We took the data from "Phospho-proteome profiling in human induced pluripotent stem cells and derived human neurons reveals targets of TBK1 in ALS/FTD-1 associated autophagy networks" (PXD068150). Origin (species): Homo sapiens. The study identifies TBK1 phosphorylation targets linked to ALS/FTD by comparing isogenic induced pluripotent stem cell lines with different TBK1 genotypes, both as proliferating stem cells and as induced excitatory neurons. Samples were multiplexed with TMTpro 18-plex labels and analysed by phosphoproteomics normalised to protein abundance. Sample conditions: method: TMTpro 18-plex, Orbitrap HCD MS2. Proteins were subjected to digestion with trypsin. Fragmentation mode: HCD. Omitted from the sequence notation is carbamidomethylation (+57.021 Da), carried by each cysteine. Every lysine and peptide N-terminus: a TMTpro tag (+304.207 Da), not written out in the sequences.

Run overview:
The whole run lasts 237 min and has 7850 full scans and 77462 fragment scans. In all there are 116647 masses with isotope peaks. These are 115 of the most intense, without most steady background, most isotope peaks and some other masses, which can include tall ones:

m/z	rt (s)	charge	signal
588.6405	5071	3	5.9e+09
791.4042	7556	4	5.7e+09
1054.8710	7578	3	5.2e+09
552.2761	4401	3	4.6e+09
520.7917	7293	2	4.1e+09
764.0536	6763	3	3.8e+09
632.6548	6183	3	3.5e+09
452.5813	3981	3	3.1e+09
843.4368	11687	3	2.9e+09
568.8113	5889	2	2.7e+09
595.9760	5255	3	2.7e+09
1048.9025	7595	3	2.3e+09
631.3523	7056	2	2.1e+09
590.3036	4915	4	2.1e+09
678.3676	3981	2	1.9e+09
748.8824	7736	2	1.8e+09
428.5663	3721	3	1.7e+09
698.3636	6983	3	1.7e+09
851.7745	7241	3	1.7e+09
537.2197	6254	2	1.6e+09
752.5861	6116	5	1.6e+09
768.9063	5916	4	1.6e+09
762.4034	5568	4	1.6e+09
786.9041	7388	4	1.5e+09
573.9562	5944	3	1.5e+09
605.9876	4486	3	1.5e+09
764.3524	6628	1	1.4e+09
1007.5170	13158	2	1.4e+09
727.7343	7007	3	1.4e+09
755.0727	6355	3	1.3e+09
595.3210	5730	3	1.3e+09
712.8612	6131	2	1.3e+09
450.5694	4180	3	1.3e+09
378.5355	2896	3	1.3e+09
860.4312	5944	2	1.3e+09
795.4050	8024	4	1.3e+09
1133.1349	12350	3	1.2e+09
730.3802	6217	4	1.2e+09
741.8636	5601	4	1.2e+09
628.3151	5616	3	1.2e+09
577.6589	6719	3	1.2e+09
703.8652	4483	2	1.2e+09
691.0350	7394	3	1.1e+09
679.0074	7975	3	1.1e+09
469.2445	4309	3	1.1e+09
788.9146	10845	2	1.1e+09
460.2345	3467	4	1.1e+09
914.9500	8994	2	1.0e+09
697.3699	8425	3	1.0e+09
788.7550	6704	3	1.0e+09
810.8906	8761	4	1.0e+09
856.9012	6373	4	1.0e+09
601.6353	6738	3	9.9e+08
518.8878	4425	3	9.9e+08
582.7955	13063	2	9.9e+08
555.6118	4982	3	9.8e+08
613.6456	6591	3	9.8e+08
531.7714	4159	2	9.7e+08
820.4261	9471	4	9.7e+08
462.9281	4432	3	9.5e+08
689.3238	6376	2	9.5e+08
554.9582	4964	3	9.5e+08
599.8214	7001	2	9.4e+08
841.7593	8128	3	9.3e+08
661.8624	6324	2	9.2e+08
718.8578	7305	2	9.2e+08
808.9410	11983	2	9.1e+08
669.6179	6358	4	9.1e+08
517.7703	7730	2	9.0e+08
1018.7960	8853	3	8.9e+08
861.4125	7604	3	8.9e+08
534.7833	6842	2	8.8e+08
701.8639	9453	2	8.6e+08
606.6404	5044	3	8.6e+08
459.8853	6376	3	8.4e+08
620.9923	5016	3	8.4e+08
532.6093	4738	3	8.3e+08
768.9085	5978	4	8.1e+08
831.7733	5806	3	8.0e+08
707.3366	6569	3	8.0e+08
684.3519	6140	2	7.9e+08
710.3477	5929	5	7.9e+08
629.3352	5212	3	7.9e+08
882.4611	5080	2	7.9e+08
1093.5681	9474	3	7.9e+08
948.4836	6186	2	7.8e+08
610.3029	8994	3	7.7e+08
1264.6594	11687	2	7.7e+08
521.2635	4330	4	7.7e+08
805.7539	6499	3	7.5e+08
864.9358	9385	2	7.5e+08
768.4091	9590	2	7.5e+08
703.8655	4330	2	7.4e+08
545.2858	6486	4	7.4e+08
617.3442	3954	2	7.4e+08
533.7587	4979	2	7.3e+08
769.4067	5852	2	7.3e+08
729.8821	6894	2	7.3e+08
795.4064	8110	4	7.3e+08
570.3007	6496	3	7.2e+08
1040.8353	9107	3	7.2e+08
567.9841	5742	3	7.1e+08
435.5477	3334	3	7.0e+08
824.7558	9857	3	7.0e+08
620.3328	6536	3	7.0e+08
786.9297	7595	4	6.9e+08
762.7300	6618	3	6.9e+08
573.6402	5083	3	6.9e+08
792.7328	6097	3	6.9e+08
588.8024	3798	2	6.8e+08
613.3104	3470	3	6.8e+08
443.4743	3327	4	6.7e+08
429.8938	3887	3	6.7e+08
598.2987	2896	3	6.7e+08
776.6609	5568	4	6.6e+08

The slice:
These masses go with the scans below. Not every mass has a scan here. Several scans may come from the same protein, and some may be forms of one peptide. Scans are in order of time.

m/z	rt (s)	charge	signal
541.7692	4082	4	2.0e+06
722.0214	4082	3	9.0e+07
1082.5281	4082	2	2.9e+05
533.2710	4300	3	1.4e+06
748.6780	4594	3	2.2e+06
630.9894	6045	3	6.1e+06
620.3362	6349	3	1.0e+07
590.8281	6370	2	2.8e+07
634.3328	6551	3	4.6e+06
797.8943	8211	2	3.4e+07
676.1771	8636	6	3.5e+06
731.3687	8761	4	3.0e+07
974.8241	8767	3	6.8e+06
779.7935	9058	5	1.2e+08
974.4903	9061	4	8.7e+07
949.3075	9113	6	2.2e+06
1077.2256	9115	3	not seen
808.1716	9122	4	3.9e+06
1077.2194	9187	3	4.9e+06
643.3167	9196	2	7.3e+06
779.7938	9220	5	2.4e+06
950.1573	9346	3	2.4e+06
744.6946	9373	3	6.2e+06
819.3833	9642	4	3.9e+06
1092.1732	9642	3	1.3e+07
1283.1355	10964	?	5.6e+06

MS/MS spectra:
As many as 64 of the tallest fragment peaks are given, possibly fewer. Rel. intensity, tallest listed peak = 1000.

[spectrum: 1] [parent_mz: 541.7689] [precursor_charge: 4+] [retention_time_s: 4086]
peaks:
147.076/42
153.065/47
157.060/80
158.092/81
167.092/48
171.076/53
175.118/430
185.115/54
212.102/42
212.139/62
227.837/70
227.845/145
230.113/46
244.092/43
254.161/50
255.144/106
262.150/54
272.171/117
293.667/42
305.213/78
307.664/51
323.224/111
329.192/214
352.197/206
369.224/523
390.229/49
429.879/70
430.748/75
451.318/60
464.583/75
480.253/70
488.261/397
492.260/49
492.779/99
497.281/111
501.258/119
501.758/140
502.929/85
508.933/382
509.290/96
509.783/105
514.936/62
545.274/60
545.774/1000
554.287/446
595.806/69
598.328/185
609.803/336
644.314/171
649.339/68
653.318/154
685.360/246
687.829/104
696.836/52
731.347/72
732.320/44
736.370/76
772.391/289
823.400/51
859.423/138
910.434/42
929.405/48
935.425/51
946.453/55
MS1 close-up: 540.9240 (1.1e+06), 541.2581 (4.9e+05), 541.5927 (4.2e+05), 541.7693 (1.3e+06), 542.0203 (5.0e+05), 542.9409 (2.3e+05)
Potential peptides: {"RAPSSGDDQSSSSTQPPR": "very high, 99%"}
Explained peaks: 158.092 [y1-NH3] | 175.118 [y1] | 185.115 [y3^2+] | 212.102 [internal-TQ-H2O] | 230.113 [internal-TQ] | 244.092 [internal-DQ] | 254.161 [y2-H2O] | 255.144 [y2-NH3] | 272.171 [y2] | 305.213 [tag ion] | 352.197 [y3-NH3] | 369.224 [y3] | 430.748 [b6^2+] | 480.253 [y4-NH3] | 488.261 [b7^2+] | 497.281 [y4] | 545.774 [b8^2+] | 598.328 [y5] | 609.803 [b9^2+] | 644.314 [b10-H2O^2+] | 653.318 [b10^2+] | 685.360 [y6] | 687.829 [b11-H2O^2+] | 696.836 [b11^2+] | 731.347 [b12-H2O^2+] | 772.391 [y7] | 859.423 [y8] | 946.453 [y9]

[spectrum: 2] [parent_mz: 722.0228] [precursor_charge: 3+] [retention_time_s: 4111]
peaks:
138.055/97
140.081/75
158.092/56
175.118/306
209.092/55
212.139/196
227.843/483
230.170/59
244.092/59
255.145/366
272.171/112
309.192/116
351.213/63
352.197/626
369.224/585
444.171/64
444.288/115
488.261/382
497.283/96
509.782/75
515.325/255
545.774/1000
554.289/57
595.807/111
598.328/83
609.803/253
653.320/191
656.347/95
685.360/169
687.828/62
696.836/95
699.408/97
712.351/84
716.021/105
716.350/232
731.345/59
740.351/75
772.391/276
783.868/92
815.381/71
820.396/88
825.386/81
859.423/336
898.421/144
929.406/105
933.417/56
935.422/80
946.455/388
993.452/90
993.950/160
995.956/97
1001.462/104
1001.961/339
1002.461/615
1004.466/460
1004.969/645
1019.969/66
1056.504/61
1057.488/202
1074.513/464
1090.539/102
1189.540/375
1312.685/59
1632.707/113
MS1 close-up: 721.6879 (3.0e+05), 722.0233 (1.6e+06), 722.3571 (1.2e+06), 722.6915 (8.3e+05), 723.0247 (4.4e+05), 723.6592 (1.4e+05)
Same neutral mass as scan 1, in a different charge state and at about the same time. Recurring here: that scan's y2, y3, y4, y5, y6, y7, y8 and y9.
Potential peptides: {"RAPSSGDDQSSSSTQPPR": "very high, 99%"}
Explained peaks: 158.092 [y1-NH3] | 175.118 [y1] | 244.092 [internal-DQ] | 255.145 [y2-NH3] | 272.171 [y2] | 351.213 [y3-H2O] | 352.197 [y3-NH3] | 369.224 [y3] | 444.171 [internal-PSSGD] | 488.261 [b7^2+] | 497.283 [y4] | 515.325 [b2-NH3] | 545.774 [b8^2+] | 598.328 [y5] | 609.803 [b9^2+] | 653.320 [b10^2+] | 685.360 [y6] | 687.828 [b11-H2O^2+] | 696.836 [b11^2+] | 699.408 [b4-NH3] | 716.021 [p-H2O^3+] | 716.350 [p-NH3^3+] | 731.345 [b12-H2O^2+] | 740.351 [b12^2+] | 772.391 [y7] | 783.868 [b13^2+] | 825.386 [b14-H2O^2+] | 859.423 [y8] | 898.421 [b15^2+] | 946.455 [y9] | 1056.504 [y10-H2O] | 1057.488 [y10-NH3] | 1074.513 [y10] | 1090.539 [b8] | 1189.540 [y11] | 1632.707 [y16]

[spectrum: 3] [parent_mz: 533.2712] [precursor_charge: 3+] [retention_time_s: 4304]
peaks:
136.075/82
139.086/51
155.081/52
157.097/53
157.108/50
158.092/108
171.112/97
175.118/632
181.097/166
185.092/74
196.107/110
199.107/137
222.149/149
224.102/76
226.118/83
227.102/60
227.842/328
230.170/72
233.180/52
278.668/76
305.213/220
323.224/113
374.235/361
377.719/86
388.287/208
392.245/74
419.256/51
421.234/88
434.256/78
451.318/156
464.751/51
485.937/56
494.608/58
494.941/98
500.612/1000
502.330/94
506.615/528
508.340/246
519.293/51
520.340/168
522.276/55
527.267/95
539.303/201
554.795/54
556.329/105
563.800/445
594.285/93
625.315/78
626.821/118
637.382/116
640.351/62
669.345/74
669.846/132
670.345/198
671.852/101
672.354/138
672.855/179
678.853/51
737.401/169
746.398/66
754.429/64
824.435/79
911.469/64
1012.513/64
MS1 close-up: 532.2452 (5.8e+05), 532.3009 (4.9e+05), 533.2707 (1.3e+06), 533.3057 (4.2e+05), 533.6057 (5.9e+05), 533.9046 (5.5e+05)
Potential peptides: {"S(+79.97)PTSSPTPQRR": "high, 95%"}
Explained peaks: 157.108 [y1-H2O] | 158.092 [y1-NH3] | 175.118 [y1] | 278.668 [y4^2+] | 305.213 [tag ion] | 377.719 [y6^2+] | 421.234 [y7^2+] | 464.751 [y8^2+] | 500.612 [p-H3PO4^3+] | 527.267 [p-H2O^3+] | 539.303 [y4-NH3] | 554.795 [y10-H2O^2+] | 556.329 [y4] | 563.800 [y10^2+] | 640.351 [y5-NH3] | 737.401 [y6-NH3] | 746.398 [b5-H3PO4] | 754.429 [y6] | 824.435 [y7-NH3] | 911.469 [y8-NH3] | 1012.513 [y9-NH3]

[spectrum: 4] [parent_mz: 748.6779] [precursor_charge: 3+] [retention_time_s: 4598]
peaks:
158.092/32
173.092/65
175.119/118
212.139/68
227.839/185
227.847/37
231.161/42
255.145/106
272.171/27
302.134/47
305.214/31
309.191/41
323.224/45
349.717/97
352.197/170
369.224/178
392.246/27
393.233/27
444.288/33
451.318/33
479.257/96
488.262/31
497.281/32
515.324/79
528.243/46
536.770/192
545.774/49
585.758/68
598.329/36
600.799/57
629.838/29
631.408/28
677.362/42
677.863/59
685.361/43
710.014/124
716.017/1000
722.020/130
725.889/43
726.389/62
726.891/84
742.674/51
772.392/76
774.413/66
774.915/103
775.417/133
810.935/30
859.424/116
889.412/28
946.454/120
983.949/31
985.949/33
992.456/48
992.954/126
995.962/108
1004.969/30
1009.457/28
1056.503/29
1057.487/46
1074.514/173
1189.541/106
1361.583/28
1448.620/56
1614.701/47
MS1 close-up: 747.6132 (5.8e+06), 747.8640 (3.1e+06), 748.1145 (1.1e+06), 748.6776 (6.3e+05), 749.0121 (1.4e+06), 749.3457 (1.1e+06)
Relative to scan 2, the neutral mass is about 79.97 Da heavier. The peaks in common include scan 2's y4, y5, y6, y7, y8, y9, y10 and y11. Moved by the same mass, divided by the ion's charge: that scan's b7^2+ to 528.243, b8^2+ to 585.758.
Potential peptides: {"RAPS(+79.97)SGDDQSSSSTQPPR": "very high, 98%"}
Explained peaks: 158.092 [y1-NH3] | 175.119 [y1] | 231.161 [b1^2+] | 255.145 [y2-NH3] | 272.171 [y2] | 305.214 [tag ion] | 349.717 [b4-H3PO4^2+] | 352.197 [y3-NH3] | 369.224 [y3] | 393.233 [b5-H3PO4^2+] | 479.257 [b7-H3PO4^2+] | 497.281 [y4] | 515.324 [b2-NH3] | 528.243 [b7^2+] | 536.770 [b8-H3PO4^2+] | 585.758 [b8^2+] | 598.329 [y5] | 600.799 [b9-H3PO4^2+] | 685.361 [y6] | 716.017 [p-H3PO4^3+] | 742.674 [p-H2O^3+] | 772.392 [y7] | 859.424 [y8] | 889.412 [b15-H3PO4^2+] | 946.454 [y9] | 1056.503 [y10-H2O] | 1057.487 [y10-NH3] | 1074.514 [y10] | 1189.541 [y11] | 1361.583 [y13] | 1448.620 [y14] | 1614.701 [y16-H3PO4]

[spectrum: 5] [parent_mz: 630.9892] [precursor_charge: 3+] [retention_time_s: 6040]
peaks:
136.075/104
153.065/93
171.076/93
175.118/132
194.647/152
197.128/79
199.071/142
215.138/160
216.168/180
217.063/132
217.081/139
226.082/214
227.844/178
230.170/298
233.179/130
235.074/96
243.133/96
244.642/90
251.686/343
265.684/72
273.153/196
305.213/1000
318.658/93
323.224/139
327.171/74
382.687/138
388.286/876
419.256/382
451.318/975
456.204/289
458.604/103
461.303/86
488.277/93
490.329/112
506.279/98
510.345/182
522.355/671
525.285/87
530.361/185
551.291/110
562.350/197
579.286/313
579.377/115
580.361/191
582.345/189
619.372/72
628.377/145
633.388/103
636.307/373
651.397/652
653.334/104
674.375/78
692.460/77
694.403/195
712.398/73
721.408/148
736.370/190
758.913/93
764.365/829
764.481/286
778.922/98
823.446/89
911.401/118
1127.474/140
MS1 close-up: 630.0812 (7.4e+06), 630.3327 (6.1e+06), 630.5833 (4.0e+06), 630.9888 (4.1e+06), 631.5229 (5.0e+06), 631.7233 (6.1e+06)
Potential peptides: {"NCGQM(+15.99)SEIEAK": "very high, 99%"}
Explained peaks: 305.213 [tag ion] | 419.256 [b1] | 451.318 [y1] | 522.355 [y2] | 551.291 [a2] | 579.286 [b2] | 633.388 [y3-H2O] | 636.307 [b3] | 651.397 [y3] | 736.370 [a4] | 764.365 [b4] | 764.481 [y4] | 911.401 [b5] | 1127.474 [b7]

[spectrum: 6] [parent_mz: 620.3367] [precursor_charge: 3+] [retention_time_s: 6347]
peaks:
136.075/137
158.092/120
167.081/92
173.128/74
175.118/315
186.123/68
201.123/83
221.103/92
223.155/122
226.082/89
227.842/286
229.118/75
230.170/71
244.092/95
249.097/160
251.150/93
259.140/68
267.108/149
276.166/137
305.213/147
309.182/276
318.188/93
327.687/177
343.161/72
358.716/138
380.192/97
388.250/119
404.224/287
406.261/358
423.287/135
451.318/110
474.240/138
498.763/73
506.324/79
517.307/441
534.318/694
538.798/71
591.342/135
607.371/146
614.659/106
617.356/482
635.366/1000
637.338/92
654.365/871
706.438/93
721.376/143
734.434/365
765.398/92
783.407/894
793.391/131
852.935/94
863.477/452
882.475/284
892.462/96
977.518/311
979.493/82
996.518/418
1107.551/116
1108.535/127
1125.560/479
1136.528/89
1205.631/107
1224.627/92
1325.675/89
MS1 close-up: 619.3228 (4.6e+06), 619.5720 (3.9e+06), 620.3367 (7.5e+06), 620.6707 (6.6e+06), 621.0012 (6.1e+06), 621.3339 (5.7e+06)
Potential peptides: {"TQTVENVEHLQTR": "very high, 99%"}
Explained peaks: 158.092 [y1-NH3] | 173.128 [internal-TV-CO] | 175.118 [y1] | 201.123 [internal-TV] | 223.155 [internal-HL-CO] | 226.082 [internal-EN-H2O] | 229.118 [internal-VE] | 244.092 [internal-EN] | 249.097 [internal-EH-H2O] | 251.150 [internal-HL] | 259.140 [y2-NH3] | 267.108 [internal-EH] | 276.166 [y2] | 305.213 [tag ion] | 327.687 [y5^2+] | 343.161 [internal-VEN] | 380.192 [internal-EHL] | 404.224 [y3] | 406.261 [b1] | 498.763 [y8^2+] | 506.324 [a2] | 517.307 [y4] | 534.318 [b2] | 607.371 [a3] | 614.659 [p-NH3^3+] | 617.356 [b3-H2O] | 635.366 [b3] | 637.338 [y5-NH3] | 654.365 [y5] | 706.438 [a4] | 734.434 [b4] | 765.398 [y6-H2O] | 783.407 [y6] | 863.477 [b5] | 882.475 [y7] | 977.518 [b6] | 979.493 [y8-NH3] | 996.518 [y8] | 1107.551 [y9-H2O] | 1108.535 [y9-NH3] | 1125.560 [y9] | 1205.631 [b8] | 1224.627 [y10] | 1325.675 [y11]

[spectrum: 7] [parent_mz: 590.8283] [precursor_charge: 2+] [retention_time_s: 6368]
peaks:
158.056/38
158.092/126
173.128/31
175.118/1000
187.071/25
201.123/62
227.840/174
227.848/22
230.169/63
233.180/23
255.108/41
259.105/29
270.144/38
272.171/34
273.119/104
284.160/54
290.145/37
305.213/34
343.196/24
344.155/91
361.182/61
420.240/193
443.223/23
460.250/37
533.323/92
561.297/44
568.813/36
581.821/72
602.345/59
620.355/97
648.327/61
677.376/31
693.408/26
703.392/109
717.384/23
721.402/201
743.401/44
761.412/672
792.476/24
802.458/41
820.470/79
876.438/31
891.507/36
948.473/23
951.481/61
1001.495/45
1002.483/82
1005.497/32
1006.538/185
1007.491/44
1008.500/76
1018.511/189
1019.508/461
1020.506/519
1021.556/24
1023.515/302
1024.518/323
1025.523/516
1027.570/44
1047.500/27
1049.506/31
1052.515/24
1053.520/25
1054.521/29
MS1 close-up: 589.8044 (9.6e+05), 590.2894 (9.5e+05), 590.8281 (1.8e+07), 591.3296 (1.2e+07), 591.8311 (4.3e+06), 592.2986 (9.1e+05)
Potential peptides: {"DLSTVADR": "very high, 99%"}
Explained peaks: 158.092 [y1-NH3] | 173.128 [internal-LS-CO] | 175.118 [y1] | 187.071 [internal-AD] | 201.123 [internal-LS] | 273.119 [y2-NH3] | 290.145 [y2] | 305.213 [tag ion] | 344.155 [y3-NH3] | 361.182 [y3] | 420.240 [b1] | 443.223 [y4-NH3] | 460.250 [y4] | 533.323 [b2] | 561.297 [y5] | 581.821 [p-H2O^2+] | 602.345 [b3-H2O] | 620.355 [b3] | 648.327 [y6] | 693.408 [a4] | 703.392 [b4-H2O] | 721.402 [b4] | 743.401 [y7-H2O] | 761.412 [y7] | 792.476 [a5] | 802.458 [b5-H2O] | 820.470 [b5] | 891.507 [b6] | 1006.538 [b7]

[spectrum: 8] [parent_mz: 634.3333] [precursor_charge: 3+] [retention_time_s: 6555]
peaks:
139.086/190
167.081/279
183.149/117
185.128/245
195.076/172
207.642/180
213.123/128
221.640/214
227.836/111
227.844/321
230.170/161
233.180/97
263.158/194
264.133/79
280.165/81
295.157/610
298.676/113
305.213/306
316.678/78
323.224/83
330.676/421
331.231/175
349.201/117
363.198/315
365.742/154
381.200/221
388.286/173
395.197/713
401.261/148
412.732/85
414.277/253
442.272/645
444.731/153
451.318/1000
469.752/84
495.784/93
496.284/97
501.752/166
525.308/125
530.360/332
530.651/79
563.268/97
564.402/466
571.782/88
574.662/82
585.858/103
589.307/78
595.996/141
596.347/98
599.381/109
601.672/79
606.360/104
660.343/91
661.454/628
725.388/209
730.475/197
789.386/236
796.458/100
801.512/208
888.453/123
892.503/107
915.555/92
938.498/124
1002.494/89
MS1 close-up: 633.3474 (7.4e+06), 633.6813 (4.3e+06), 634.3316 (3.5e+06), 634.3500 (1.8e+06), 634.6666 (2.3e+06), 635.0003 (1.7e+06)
Potential peptides: {"HM(+15.99)AEVNAS(+79.97)PLK": "very high, 99%"}
Explained peaks: 221.640 [b1^2+] | 295.157 [b2^2+] | 305.213 [tag ion] | 330.676 [b3^2+] | 331.231 [y3^2+] | 365.742 [y4-H3PO4^2+] | 395.197 [b4^2+] | 401.261 [y5-H3PO4^2+] | 414.277 [a1] | 442.272 [b1] | 444.731 [b5^2+] | 451.318 [y1] | 501.752 [b6^2+] | 525.308 [b2-CH4SO] | 564.402 [y2] | 571.782 [b8-H3PO4^2+] | 589.307 [b2] | 596.347 [b3-CH4SO] | 601.672 [p-H3PO4^3+] | 660.343 [b3] | 661.454 [y3] | 725.388 [b4-CH4SO] | 730.475 [y4-H3PO4] | 789.386 [b4] | 801.512 [y5-H3PO4] | 888.453 [b5] | 915.555 [y6-H3PO4] | 938.498 [b6-CH4SO] | 1002.494 [b6]

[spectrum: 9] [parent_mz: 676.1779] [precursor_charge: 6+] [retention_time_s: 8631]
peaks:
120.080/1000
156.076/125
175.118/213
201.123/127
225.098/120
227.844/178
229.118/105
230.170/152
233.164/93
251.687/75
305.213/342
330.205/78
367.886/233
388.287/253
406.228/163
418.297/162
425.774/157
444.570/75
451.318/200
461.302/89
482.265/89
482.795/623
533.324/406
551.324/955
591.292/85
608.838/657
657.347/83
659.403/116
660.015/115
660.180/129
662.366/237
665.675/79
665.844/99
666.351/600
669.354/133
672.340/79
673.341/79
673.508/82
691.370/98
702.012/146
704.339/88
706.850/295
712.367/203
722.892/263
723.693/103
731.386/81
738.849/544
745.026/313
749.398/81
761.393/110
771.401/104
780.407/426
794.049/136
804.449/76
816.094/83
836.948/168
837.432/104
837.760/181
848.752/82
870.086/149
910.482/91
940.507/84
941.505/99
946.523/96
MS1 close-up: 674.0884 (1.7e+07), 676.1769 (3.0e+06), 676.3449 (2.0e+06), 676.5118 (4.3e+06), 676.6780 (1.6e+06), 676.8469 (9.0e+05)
Potential peptides: {"LDESM(+15.99)ERPES(+79.97)PKEFLDLDN(+0.98)HNAATKR": "moderate, 70%", "LDESM(+15.99)ERPES(+79.97)PKEFLDLDNHN(+0.98)AATKR": "very low, 15%"}
Explained peaks (top candidate): 120.080 [immonium F] | 175.118 [y1] | 201.123 [internal-LD-CO] | 229.118 [internal-LD] | 305.213 [tag ion] | 367.886 [y7^3+] | 406.228 [y8^3+] | 418.297 [b1] | 425.774 [y5^2+] | 444.570 [y9^3+] | 482.265 [y10^3+] | 482.795 [y6^2+] | 533.324 [b2] | 551.324 [y7^2+] | 591.292 [b7^2+] | 608.838 [y8^2+] | 657.347 [y9-H2O^2+] | 659.403 [internal-PKE] | 662.366 [b3] | 666.351 [y9^2+] | 673.341 [p-NH3^6+] | 673.508 [p-NH3^6+ M+1] | 702.012 [b12^3+] | 704.339 [b9^2+] | 722.892 [y10^2+] | 731.386 [b4-H2O] | 738.849 [b10-H3PO4^2+] | 745.026 [b13^3+] | 749.398 [b4] | 771.401 [y11-H2O^2+] | 780.407 [y11^2+] | 794.049 [b14^3+] | 836.948 [y12^2+] | 870.086 [b16^3+] | 910.482 [y13^2+]

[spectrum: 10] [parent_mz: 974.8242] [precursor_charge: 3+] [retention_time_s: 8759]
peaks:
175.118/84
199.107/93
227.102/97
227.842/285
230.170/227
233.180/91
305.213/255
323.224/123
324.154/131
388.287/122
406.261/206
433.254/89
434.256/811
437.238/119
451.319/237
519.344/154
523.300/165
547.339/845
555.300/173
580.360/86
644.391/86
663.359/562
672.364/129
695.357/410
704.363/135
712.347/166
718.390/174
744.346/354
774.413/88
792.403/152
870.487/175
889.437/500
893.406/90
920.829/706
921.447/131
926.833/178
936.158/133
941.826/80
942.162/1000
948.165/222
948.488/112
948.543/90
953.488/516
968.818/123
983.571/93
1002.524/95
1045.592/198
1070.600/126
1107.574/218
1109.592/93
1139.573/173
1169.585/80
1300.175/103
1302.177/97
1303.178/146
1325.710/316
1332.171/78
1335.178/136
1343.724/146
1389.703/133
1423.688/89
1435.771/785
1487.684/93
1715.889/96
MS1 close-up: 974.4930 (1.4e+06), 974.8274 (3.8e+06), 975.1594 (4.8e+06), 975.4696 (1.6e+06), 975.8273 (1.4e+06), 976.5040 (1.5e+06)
Potential peptides: {"ELPPELSHLDPNS(+79.97)PM(+15.99)REEK": "very high, 99%"}
Explained peaks: 199.107 [internal-PE-CO] | 227.102 [internal-PE] | 305.213 [tag ion] | 324.154 [internal-PPE] | 406.261 [a1] | 433.254 [y4^2+] | 434.256 [b1] | 437.238 [internal-LPPE] | 451.319 [y1] | 519.344 [a2] | 523.300 [y6-CH4SO^2+] | 547.339 [b2] | 555.300 [y6^2+] | 580.360 [y2] | 644.391 [b3] | 695.357 [y9-H3PO4^2+] | 712.347 [y9-CH4SO^2+] | 718.390 [b10^2+] | 744.346 [y9^2+] | 870.487 [b5] | 942.162 [p-H3PO4^3+] | 948.543 [y5-CH4SO] | 953.488 [p-CH4SO^3+] | 968.818 [p-H2O^3+] | 983.571 [b6] | 1045.592 [y6-CH4SO] | 1070.600 [b7] | 1109.592 [y6] | 1139.573 [y17-H3PO4^2+] | 1389.703 [y9-H3PO4] | 1423.688 [y9-CH4SO] | 1435.771 [b10] | 1487.684 [y9] | 1715.889 [b13-H3PO4]

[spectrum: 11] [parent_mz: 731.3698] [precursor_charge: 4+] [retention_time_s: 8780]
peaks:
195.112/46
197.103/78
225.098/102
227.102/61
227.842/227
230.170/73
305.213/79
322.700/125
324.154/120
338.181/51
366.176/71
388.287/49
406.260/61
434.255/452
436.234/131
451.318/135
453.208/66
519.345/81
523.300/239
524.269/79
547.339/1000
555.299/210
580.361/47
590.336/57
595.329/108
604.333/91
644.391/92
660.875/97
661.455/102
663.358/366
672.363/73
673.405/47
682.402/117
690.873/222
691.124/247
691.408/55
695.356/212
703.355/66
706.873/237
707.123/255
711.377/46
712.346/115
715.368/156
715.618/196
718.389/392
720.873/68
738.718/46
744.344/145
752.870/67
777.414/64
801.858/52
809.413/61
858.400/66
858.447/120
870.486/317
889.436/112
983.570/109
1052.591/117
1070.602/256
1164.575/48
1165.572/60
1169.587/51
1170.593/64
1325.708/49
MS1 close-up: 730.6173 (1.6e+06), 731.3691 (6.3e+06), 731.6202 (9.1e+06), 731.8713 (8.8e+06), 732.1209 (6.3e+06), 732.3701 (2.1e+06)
Same neutral mass as scan 10, at another charge and at about the same time. The peaks in common include scan 10's b5, b6, b7, b10^2+, y1, y2, y6^2+ and y9^2+.
Potential peptides: {"ELPPELSHLDPNS(+79.97)PM(+15.99)REEK": "very high, 99%"}
Explained peaks: 195.112 [internal-PP] | 197.103 [internal-SH-CO] | 225.098 [internal-SH] | 227.102 [internal-PE] | 305.213 [tag ion] | 324.154 [internal-PPE] | 338.181 [y5^3+] | 366.176 [internal-HLD] | 406.260 [a1] | 434.255 [b1] | 451.318 [y1] | 453.208 [internal-SHLD] | 519.345 [a2] | 523.300 [y6-CH4SO^2+] | 524.269 [internal-PPELS] | 547.339 [b2] | 555.299 [y6^2+] | 580.361 [y2] | 595.329 [b8-H2O^2+] | 604.333 [b8^2+] | 644.391 [b3] | 660.875 [b9^2+] | 695.356 [y9-H3PO4^2+] | 706.873 [p-H3PO4^4+] | 707.123 [p-H3PO4^4+ M+1] | 712.346 [y9-CH4SO^2+] | 715.368 [p-CH4SO^4+] | 715.618 [p-CH4SO^4+ M+1] | 718.389 [b10^2+] | 744.344 [y9^2+] | 752.870 [y10-H3PO4^2+] | 801.858 [y10^2+] | 809.413 [y11-H3PO4^2+] | 858.400 [y11^2+] | 858.447 [b13-H3PO4^2+] | 870.486 [b5] | 983.570 [b6] | 1052.591 [b7-H2O] | 1070.602 [b7]

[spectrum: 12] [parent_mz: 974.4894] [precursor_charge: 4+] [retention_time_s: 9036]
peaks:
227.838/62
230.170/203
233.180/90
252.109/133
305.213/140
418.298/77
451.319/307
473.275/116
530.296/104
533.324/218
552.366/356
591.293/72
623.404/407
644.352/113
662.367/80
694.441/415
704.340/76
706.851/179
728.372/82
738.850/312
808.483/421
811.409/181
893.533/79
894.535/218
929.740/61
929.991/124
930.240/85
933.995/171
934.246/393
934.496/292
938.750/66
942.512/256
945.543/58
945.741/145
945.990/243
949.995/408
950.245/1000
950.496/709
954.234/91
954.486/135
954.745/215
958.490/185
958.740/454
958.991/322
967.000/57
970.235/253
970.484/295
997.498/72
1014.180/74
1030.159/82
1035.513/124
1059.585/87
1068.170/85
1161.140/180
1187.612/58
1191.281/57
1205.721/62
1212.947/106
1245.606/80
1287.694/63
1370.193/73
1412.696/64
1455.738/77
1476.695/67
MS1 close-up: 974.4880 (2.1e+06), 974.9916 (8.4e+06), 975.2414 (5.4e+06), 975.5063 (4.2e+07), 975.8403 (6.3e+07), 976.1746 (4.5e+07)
Potential peptides: {"LDESM(+15.99)ERPES(+79.97)PKEFLDLDNHNAATK": "very high, 98%"}
Explained peaks: 305.213 [tag ion] | 418.298 [b1] | 451.319 [y1] | 473.275 [y6^2+] | 530.296 [y7^2+] | 533.324 [b2] | 552.366 [y2] | 591.293 [b7^2+] | 623.404 [y3] | 644.352 [y9^2+] | 662.367 [b3] | 694.441 [y4] | 704.340 [b9^2+] | 738.850 [b10-H3PO4^2+] | 808.483 [y5] | 945.543 [y6] | 949.995 [p-H3PO4^4+] | 950.245 [p-H3PO4^4+ M+1] | 950.496 [p-H3PO4^4+ M+2] | 958.490 [p-CH4SO^4+] | 958.740 [p-CH4SO^4+ M+1] | 958.991 [p-CH4SO^4+ M+2] | 970.235 [p-NH3^4+] | 970.484 [p-NH3^4+ M+1] | 1059.585 [y7] | 1161.140 [y15^2+] | 1287.694 [y9] | 1476.695 [b10-H3PO4]

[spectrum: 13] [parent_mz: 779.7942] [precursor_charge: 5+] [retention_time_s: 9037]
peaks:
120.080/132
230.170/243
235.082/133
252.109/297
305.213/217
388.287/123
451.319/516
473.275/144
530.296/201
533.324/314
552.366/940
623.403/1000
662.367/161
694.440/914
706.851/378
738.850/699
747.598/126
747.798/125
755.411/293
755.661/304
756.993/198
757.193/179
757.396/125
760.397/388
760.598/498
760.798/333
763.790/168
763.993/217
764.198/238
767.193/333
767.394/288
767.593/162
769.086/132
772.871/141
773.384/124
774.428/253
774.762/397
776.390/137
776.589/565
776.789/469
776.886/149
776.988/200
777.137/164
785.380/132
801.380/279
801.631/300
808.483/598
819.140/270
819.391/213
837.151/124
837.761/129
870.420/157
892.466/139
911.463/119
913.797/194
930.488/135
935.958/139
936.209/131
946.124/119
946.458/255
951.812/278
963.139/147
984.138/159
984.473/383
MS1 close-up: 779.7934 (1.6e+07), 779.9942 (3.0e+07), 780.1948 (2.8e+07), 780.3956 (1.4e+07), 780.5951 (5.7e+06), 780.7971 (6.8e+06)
Potential peptides: {"LDESM(+15.99)ERPES(+79.97)PKEFLDLDNHNAATK": "low, 45%", "LDES(+79.97)M(+15.99)ERPESPKEFLDLDNHNAATK": "low, 45%"}
Same sequence; the site is what is uncertain.
Explained peaks (top candidate): 120.080 [immonium F] | 305.213 [tag ion] | 451.319 [y1] | 473.275 [y6^2+] | 530.296 [y7^2+] | 533.324 [b2] | 552.366 [y2] | 623.403 [y3] | 662.367 [b3] | 694.440 [y4] | 738.850 [b10-H3PO4^2+] | 774.428 [y15^3+] | 774.762 [y15^3+ M+1] | 776.390 [p-NH3^5+] | 776.589 [p-NH3^5+ M+1] | 776.789 [p-NH3^5+ M+2] | 776.988 [p-NH3^5+ M+3] | 808.483 [y5] | 946.124 [b18^3+] | 946.458 [b18^3+ M+1] | 984.138 [b19^3+] | 984.473 [b19^3+ M+1]

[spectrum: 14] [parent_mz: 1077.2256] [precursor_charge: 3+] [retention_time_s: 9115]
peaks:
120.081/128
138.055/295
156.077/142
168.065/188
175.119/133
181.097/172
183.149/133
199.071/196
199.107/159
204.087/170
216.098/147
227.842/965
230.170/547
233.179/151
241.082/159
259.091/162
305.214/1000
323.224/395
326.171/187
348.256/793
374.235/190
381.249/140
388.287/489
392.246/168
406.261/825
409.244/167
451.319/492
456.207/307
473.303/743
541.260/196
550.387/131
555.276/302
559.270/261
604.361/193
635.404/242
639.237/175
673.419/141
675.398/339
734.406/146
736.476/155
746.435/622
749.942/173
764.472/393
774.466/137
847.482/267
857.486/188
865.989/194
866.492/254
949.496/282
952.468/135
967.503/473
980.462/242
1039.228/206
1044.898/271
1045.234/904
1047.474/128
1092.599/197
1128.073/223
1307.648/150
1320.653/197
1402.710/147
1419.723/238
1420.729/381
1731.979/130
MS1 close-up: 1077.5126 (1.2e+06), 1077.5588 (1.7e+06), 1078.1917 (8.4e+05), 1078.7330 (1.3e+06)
Potential peptides: {"TPTAATSQEEVPPHKPPTLPLDQS(+79.97)": "very low, 35%", "TPTAATS(+79.97)QEEVPPHKPPTLPLDQS": "very low, 30%", "TPTAATSQEEVPPHKPPT(+79.97)LPLDQS": "very low, 25%"}
Same sequence; the site is what is uncertain.
Explained peaks (top candidate): 216.098 [y2-H3PO4] | 305.214 [tag ion] | 326.171 [internal-EVP] | 406.261 [b1] | 409.244 [internal-PPTL] | 541.260 [y5-H3PO4] | 604.361 [b3] | 639.237 [y5] | 675.398 [b4] | 746.435 [b5] | 764.472 [internal-PPHK] | 847.482 [b6] | 949.496 [y9-H3PO4] | 1047.474 [y9] | 1320.653 [b10] | 1402.710 [b11-NH3] | 1419.723 [b11] | 1420.729 [b11 M+1]

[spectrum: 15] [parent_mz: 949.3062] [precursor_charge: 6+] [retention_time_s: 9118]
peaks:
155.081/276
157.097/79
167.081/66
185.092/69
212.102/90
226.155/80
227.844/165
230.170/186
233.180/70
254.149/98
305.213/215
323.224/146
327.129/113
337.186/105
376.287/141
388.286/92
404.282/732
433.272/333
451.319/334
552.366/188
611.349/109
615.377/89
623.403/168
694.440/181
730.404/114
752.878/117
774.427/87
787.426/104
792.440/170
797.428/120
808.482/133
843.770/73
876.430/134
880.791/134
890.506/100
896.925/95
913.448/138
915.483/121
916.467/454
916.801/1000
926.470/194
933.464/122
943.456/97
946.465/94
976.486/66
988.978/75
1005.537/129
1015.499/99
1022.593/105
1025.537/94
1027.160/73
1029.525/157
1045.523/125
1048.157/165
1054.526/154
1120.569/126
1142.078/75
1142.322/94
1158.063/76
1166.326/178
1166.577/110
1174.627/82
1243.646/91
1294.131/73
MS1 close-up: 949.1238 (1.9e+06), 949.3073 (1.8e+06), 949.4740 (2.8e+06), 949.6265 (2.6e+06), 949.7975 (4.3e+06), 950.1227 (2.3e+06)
Potential peptides: {"VPNDGQNPGPEEEKLDESM(+15.99)ERPES(+79.97)PKEFLDLDNHNAATK selected as M+1": "moderate, 70%", "VPNDGQNPGPEEEKLDES(+79.97)M(+15.99)ERPESPKEFLDLDNHNAATK selected as M+1": "very low, 15%"}
Same sequence; the site is what is uncertain.
Explained peaks (top candidate): 305.213 [tag ion] | 327.129 [internal-PND] | 376.287 [a1] | 404.282 [b1] | 451.319 [y1] | 552.366 [y2] | 615.377 [b3] | 623.403 [y3] | 694.440 [y4] | 730.404 [b4] | 774.427 [y15^3+] | 787.426 [b5] | 808.482 [y5] | 915.483 [b6] | 1029.525 [b7] | 1166.577 [b9-NH3]

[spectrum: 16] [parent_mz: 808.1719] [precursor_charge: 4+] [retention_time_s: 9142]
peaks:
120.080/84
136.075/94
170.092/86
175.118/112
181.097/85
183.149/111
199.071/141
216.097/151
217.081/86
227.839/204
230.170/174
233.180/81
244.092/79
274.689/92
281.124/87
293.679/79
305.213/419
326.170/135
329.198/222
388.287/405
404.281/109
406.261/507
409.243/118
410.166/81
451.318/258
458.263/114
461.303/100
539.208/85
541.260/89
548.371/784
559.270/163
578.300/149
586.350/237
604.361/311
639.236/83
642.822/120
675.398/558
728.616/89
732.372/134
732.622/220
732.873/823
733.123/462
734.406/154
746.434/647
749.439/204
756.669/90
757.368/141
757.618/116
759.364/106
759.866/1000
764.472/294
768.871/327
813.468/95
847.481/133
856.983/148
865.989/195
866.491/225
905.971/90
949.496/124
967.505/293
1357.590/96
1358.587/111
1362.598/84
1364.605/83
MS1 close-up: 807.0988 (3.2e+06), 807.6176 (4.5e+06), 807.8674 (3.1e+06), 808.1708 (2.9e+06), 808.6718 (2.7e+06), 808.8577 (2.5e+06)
Potential peptides: {"TPTAATS(+79.97)QEEVPPHKPPTLPLDQS": "moderate, 80%", "TPTAATSQEEVPPHKPPT(+79.97)LPLDQS": "very low, 5%"}
Same sequence; the site is what is uncertain.
Explained peaks (top candidate): 216.097 [y2-H2O] | 217.081 [y2-NH3] | 305.213 [tag ion] | 326.170 [internal-EVP] | 406.261 [b1] | 409.243 [internal-PPTL] | 541.260 [y5-H2O] | 559.270 [y5] | 586.350 [b3-H2O] | 604.361 [b3] | 675.398 [b4] | 746.434 [b5] | 764.472 [internal-PPHK] | 847.481 [b6] | 856.983 [y13-H2O^2+] | 865.989 [y13^2+] | 866.491 [y13^2+ M+1] | 949.496 [y9-H2O] | 967.505 [y9]

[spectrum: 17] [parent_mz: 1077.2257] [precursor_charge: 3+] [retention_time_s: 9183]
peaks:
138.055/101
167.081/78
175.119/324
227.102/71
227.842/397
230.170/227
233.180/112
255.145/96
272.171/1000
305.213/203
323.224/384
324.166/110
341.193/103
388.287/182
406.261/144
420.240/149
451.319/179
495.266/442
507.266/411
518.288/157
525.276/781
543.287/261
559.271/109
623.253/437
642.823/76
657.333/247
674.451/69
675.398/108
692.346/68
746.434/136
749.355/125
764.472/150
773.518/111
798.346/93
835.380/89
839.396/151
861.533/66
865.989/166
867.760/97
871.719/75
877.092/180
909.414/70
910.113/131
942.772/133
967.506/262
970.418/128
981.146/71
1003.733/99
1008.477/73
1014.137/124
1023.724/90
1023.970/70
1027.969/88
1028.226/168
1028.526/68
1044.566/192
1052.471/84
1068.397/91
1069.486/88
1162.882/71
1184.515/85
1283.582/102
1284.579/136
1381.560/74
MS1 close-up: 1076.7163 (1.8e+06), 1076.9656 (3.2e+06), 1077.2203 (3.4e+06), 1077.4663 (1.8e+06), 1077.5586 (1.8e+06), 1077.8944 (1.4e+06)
Potential peptides: {"TPTAAT(+79.97)SQEEVPPHKPPTLPLDQS": "moderate, 65%", "TPTAATS(+79.97)QEEVPPHKPPTLPLDQS": "very low, 25%"}
Same sequence; the site is what is uncertain.
Explained peaks (top candidate): 305.213 [tag ion] | 406.261 [b1] | 559.271 [y5] | 675.398 [b4] | 746.434 [b5] | 865.989 [y13^2+] | 967.506 [y9] | 1044.566 [y16^2+]

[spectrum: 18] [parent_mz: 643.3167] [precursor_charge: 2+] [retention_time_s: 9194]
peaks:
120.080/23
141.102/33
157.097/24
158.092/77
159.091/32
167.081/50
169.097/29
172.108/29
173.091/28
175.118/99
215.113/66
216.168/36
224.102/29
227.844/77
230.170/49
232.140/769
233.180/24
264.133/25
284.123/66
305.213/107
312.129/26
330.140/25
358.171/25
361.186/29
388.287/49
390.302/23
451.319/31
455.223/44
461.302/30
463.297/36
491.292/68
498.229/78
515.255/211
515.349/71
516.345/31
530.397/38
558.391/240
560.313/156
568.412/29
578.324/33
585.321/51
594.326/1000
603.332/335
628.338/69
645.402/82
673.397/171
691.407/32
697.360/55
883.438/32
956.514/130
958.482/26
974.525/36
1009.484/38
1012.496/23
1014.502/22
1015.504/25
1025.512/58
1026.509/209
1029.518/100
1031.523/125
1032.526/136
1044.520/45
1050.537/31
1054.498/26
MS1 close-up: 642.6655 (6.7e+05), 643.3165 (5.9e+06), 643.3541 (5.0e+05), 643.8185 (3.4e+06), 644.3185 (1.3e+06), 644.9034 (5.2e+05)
Potential peptides: {"WS(+79.97)IPADGR": "very high, 99%"}
Explained peaks: 141.102 [internal-PA-CO] | 158.092 [y1-NH3] | 159.091 [immonium W] | 169.097 [internal-PA] | 175.118 [y1] | 215.113 [y2-NH3] | 232.140 [y2] | 284.123 [internal-PAD] | 305.213 [tag ion] | 330.140 [y3-NH3] | 463.297 [a1] | 491.292 [b1] | 498.229 [y5-NH3] | 515.255 [y5] | 560.313 [b2-H3PO4] | 594.326 [p-H3PO4^2+] | 628.338 [y6] | 673.397 [b3-H3PO4] | 697.360 [y7-H3PO4] | 956.514 [b6-H3PO4] | 1054.498 [b6]

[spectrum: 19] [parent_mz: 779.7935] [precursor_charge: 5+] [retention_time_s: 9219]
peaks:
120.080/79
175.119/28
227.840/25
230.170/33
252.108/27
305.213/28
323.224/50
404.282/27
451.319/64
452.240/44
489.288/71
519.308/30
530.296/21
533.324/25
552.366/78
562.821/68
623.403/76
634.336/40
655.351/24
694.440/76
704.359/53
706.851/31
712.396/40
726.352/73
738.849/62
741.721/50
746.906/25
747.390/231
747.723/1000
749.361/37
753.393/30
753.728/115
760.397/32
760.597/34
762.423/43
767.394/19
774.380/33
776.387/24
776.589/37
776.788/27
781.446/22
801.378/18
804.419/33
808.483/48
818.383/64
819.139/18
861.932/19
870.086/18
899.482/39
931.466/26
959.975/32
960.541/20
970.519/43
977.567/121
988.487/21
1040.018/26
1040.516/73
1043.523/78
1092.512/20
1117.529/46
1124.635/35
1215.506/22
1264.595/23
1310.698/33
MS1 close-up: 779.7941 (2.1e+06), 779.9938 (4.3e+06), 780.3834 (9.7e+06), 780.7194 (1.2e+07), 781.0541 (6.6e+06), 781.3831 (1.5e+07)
Same neutral mass as scan 12, in a different charge state, but 3 min later. Recurring here: scan 12's b2, y1, y2, y3, y4, y5 and y7^2+.
Potential peptides: {"LDESM(+15.99)ERPES(+79.97)PKEFLDLDNHNAATK": "moderate, 75%", "LDES(+79.97)M(+15.99)ERPESPKEFLDLDNHNAATK": "very low, 15%"}
Same sequence; the site is what is uncertain.
Explained peaks (top candidate): 120.080 [immonium F] | 305.213 [tag ion] | 451.319 [y1] | 530.296 [y7^2+] | 533.324 [b2] | 552.366 [y2] | 623.403 [y3] | 694.440 [y4] | 738.849 [b10-H3PO4^2+] | 776.387 [p-NH3^5+] | 776.589 [p-NH3^5+ M+1] | 776.788 [p-NH3^5+ M+2] | 808.483 [y5] | 870.086 [b16^3+]

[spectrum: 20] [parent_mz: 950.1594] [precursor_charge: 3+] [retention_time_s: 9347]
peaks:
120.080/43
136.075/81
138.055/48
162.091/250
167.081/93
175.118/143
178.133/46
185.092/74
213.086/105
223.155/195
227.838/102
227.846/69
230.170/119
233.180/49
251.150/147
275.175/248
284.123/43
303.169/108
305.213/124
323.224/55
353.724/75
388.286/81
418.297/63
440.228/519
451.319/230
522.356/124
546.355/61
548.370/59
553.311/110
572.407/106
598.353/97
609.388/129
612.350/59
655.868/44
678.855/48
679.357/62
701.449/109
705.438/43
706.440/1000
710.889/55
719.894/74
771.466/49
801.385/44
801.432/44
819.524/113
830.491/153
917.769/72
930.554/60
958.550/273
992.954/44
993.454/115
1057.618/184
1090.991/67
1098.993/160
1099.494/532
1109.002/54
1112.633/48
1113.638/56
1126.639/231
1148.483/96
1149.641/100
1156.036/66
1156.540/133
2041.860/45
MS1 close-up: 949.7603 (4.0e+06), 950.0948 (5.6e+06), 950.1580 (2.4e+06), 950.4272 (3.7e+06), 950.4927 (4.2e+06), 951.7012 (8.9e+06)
Potential peptides: none found

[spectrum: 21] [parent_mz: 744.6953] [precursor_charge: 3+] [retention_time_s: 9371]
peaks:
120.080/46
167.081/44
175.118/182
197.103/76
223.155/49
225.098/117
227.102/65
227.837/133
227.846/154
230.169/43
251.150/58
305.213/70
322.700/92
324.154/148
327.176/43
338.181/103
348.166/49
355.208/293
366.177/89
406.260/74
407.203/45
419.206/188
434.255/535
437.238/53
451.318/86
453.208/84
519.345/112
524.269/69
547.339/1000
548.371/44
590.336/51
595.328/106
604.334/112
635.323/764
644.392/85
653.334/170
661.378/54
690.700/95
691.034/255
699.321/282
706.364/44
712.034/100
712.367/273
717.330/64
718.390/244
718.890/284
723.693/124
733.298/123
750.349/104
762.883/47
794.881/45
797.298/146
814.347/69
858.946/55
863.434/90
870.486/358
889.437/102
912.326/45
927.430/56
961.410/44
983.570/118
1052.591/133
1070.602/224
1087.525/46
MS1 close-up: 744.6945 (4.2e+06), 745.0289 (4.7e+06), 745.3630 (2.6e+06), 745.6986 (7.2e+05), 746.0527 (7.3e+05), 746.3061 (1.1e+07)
Relative to scan 11, the neutral mass is about 690.39 Da lighter. Shared peaks include scan 11's b1, b2, b3, b5, b6, b7, b8^2+ and b10^2+.
Potential peptides: {"ELPPELSHLDPNS(+79.97)PM(+15.99)R": "very high, 99%"}
Explained peaks: 175.118 [y1] | 197.103 [internal-SH-CO] | 223.155 [internal-HL-CO] | 225.098 [internal-SH] | 227.102 [internal-PE] | 251.150 [internal-HL] | 305.213 [tag ion] | 324.154 [internal-PPE] | 338.181 [internal-LSH] | 355.208 [y3-CH4SO] | 366.177 [internal-HLD] | 406.260 [a1] | 419.206 [y3] | 434.255 [b1] | 437.238 [internal-LPPE] | 453.208 [internal-SHLD] | 519.345 [a2] | 524.269 [internal-PPELS] | 547.339 [b2] | 595.328 [b8-H2O^2+] | 604.334 [b8^2+] | 644.392 [b3] | 699.321 [y6-H3PO4] | 712.034 [p-H3PO4^3+] | 718.390 [b10^2+] | 718.890 [b10^2+ M+1] | 733.298 [y6-CH4SO] | 797.298 [y6] | 814.347 [y7-H3PO4] | 870.486 [b5] | 912.326 [y7] | 927.430 [y8-H3PO4] | 961.410 [y8-CH4SO] | 983.570 [b6] | 1052.591 [b7-H2O] | 1070.602 [b7]

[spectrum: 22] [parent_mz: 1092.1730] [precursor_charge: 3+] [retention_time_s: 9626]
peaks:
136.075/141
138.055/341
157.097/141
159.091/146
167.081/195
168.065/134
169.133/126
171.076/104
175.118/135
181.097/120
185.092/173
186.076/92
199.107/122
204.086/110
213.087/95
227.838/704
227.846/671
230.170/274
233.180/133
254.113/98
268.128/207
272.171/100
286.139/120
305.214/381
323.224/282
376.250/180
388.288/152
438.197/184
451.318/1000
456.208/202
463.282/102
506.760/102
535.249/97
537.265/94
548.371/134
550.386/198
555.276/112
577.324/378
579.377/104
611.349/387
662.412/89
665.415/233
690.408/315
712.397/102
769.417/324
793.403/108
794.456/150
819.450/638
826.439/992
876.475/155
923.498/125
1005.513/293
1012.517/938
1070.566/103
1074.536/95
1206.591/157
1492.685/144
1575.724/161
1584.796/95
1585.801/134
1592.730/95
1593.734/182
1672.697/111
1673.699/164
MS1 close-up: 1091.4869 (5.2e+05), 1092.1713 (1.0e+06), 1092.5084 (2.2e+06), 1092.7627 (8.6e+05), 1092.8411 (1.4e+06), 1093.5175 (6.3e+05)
Potential peptides: {"ASNLEGESNSS(+79.97)ETPSTSTVWGGTCK": "low, 40%", "ASNLEGESNS(+79.97)SETPSTSTVWGGTCK": "very low, 30%", "ASNLEGESNSSET(+79.97)PSTSTVWGGTCK": "very low, 25%", "ASNLEGES(+79.97)NSSETPSTSTVWGGTCK": "very low, 5%"}
Same sequence; the site is what is uncertain.
Explained peaks (top candidate): 157.097 [internal-PS-CO] | 159.091 [immonium W] | 167.081 [internal-PS-H2O] | 181.097 [internal-TP-H2O] | 185.092 [internal-PS] | 199.107 [internal-TP] | 268.128 [internal-TPS-H2O] | 286.139 [internal-TPS] | 305.214 [tag ion] | 376.250 [b1] | 451.318 [y1] | 463.282 [b2] | 506.760 [y6^2+] | 577.324 [b3] | 611.349 [y2] | 662.412 [a4] | 690.408 [b4] | 712.397 [y3] | 769.417 [y4] | 819.450 [b5] | 826.439 [y5] | 876.475 [b6] | 1005.513 [b7] | 1012.517 [y6] | 1074.536 [b8-H2O] | 1206.591 [b9] | 1584.796 [y12] | 1585.801 [y12 M+1] | 1592.730 [b13-H3PO4] | 1672.697 [b13-H2O] | 1673.699 [b13-H2O M+1]

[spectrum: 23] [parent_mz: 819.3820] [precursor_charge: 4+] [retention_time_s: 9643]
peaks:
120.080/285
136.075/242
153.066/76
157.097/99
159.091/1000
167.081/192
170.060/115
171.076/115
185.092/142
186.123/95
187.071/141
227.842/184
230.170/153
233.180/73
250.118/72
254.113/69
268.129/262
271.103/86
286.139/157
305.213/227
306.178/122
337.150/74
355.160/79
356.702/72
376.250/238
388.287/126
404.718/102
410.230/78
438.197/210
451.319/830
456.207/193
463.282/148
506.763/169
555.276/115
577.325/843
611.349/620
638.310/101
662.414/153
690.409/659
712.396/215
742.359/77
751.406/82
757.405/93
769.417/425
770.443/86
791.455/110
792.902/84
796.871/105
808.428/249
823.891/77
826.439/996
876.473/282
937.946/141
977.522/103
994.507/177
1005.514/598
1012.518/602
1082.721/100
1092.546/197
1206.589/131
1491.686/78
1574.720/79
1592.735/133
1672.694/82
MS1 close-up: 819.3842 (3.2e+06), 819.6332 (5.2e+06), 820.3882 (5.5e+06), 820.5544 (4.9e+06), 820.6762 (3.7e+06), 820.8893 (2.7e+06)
Potential peptides: {"ASNLEGESNS(+79.97)SETPSTSTVWGGTCK": "moderate, 65%", "ASNLEGESNSS(+79.97)ETPSTSTVWGGTCK": "very low, 25%", "ASNLEGESNSSET(+79.97)PSTSTVWGGTCK": "very low, 5%"}
Same sequence; the site is what is uncertain.
Explained peaks (top candidate): 157.097 [internal-PS-CO] | 159.091 [immonium W] | 167.081 [internal-PS-H2O] | 185.092 [internal-PS] | 187.071 [internal-EG] | 268.129 [internal-TPS-H2O] | 286.139 [internal-TPS] | 305.213 [tag ion] | 306.178 [y2^2+] | 356.702 [y3^2+] | 376.250 [b1] | 404.718 [y5-H2O^2+] | 451.319 [y1] | 463.282 [b2] | 506.763 [y6^2+] | 577.325 [b3] | 611.349 [y2] | 662.414 [a4] | 690.409 [b4] | 712.396 [y3] | 751.406 [y4-H2O] | 769.417 [y4] | 792.902 [y12^2+] | 808.428 [y5-H2O] | 826.439 [y5] | 876.473 [b6] | 977.522 [a7] | 994.507 [y6-H2O] | 1005.514 [b7] | 1012.518 [y6] | 1092.546 [b8] | 1206.589 [b9] | 1491.686 [b12-H3PO4] | 1592.735 [b13-H3PO4] | 1672.694 [b13-H2O]

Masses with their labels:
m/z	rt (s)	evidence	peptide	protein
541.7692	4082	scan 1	RAPSSGDDQSSSSTQPPR	CECR2
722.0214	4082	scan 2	RAPSSGDDQSSSSTQPPR	CECR2
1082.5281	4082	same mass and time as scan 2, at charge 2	RAPSSGDDQSSSSTQPPR	CECR2
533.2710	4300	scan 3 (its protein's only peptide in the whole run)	S(+79.97)PTSSPTPQRR	DNM1 (rests on one peptide)
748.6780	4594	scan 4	RAPS(+79.97)SGDDQSSSSTQPPR	CECR2
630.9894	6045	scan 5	NCGQM(+15.99)SEIEAK	TLN1
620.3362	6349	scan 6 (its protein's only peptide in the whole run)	TQTVENVEHLQTR	TTI1 (rests on one peptide)
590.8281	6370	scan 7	DLSTVADR	CECR2
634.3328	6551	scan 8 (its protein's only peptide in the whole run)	HM(+15.99)AEVNAS(+79.97)PLK	MFN2 (rests on one peptide)
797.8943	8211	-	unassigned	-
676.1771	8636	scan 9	LDESM(+15.99)ERPES(+79.97)PKEFLDLDN(+0.98)HNAATKR (uncertain)	CECR2
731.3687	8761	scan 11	ELPPELSHLDPNS(+79.97)PM(+15.99)REEK	CECR2
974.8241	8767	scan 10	ELPPELSHLDPNS(+79.97)PM(+15.99)REEK	CECR2
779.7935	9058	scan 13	LDESM(+15.99)ERPES(+79.97)PKEFLDLDNHNAATK (site uncertain)	CECR2
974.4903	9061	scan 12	LDESM(+15.99)ERPES(+79.97)PKEFLDLDNHNAATK	CECR2
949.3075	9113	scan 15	VPNDGQNPGPEEEKLDESM(+15.99)ERPES(+79.97)PKEFLDLDNHNAATK selected as M+1 (site uncertain)	CECR2
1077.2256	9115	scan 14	TPTAATSQEEVPPHKPPTLPLDQS(+79.97) (site uncertain)	CECR2
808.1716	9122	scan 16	TPTAATS(+79.97)QEEVPPHKPPTLPLDQS (site uncertain)	CECR2
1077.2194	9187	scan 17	TPTAAT(+79.97)SQEEVPPHKPPTLPLDQS (site uncertain)	CECR2
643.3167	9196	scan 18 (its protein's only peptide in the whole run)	WS(+79.97)IPADGR	GEM (rests on one peptide)
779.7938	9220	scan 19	LDESM(+15.99)ERPES(+79.97)PKEFLDLDNHNAATK (site uncertain)	CECR2
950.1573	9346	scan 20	unassigned	-
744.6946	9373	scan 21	ELPPELSHLDPNS(+79.97)PM(+15.99)R	CECR2
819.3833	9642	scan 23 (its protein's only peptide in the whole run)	ASNLEGESNS(+79.97)SETPSTSTVWGGTCK (site uncertain)	SRBD1 (rests on one peptide)
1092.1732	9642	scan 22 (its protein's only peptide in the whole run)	ASNLEGESNSS(+79.97)ETPSTSTVWGGTCK (site uncertain)	SRBD1 (rests on one peptide)
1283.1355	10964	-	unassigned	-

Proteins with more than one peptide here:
- Scans 1, 2, 4, 7, 9, 10, 11, 12, 13, 14, 15, 16, 17, 19 and 21: 8 peptides of Chromatin remodeling regulator CECR2 (CECR2, Q9BXF3). These scans cover residues 410-428, 602-619, 1062-1069, 1289-1328 and 1461-1484 of its 1484 residues.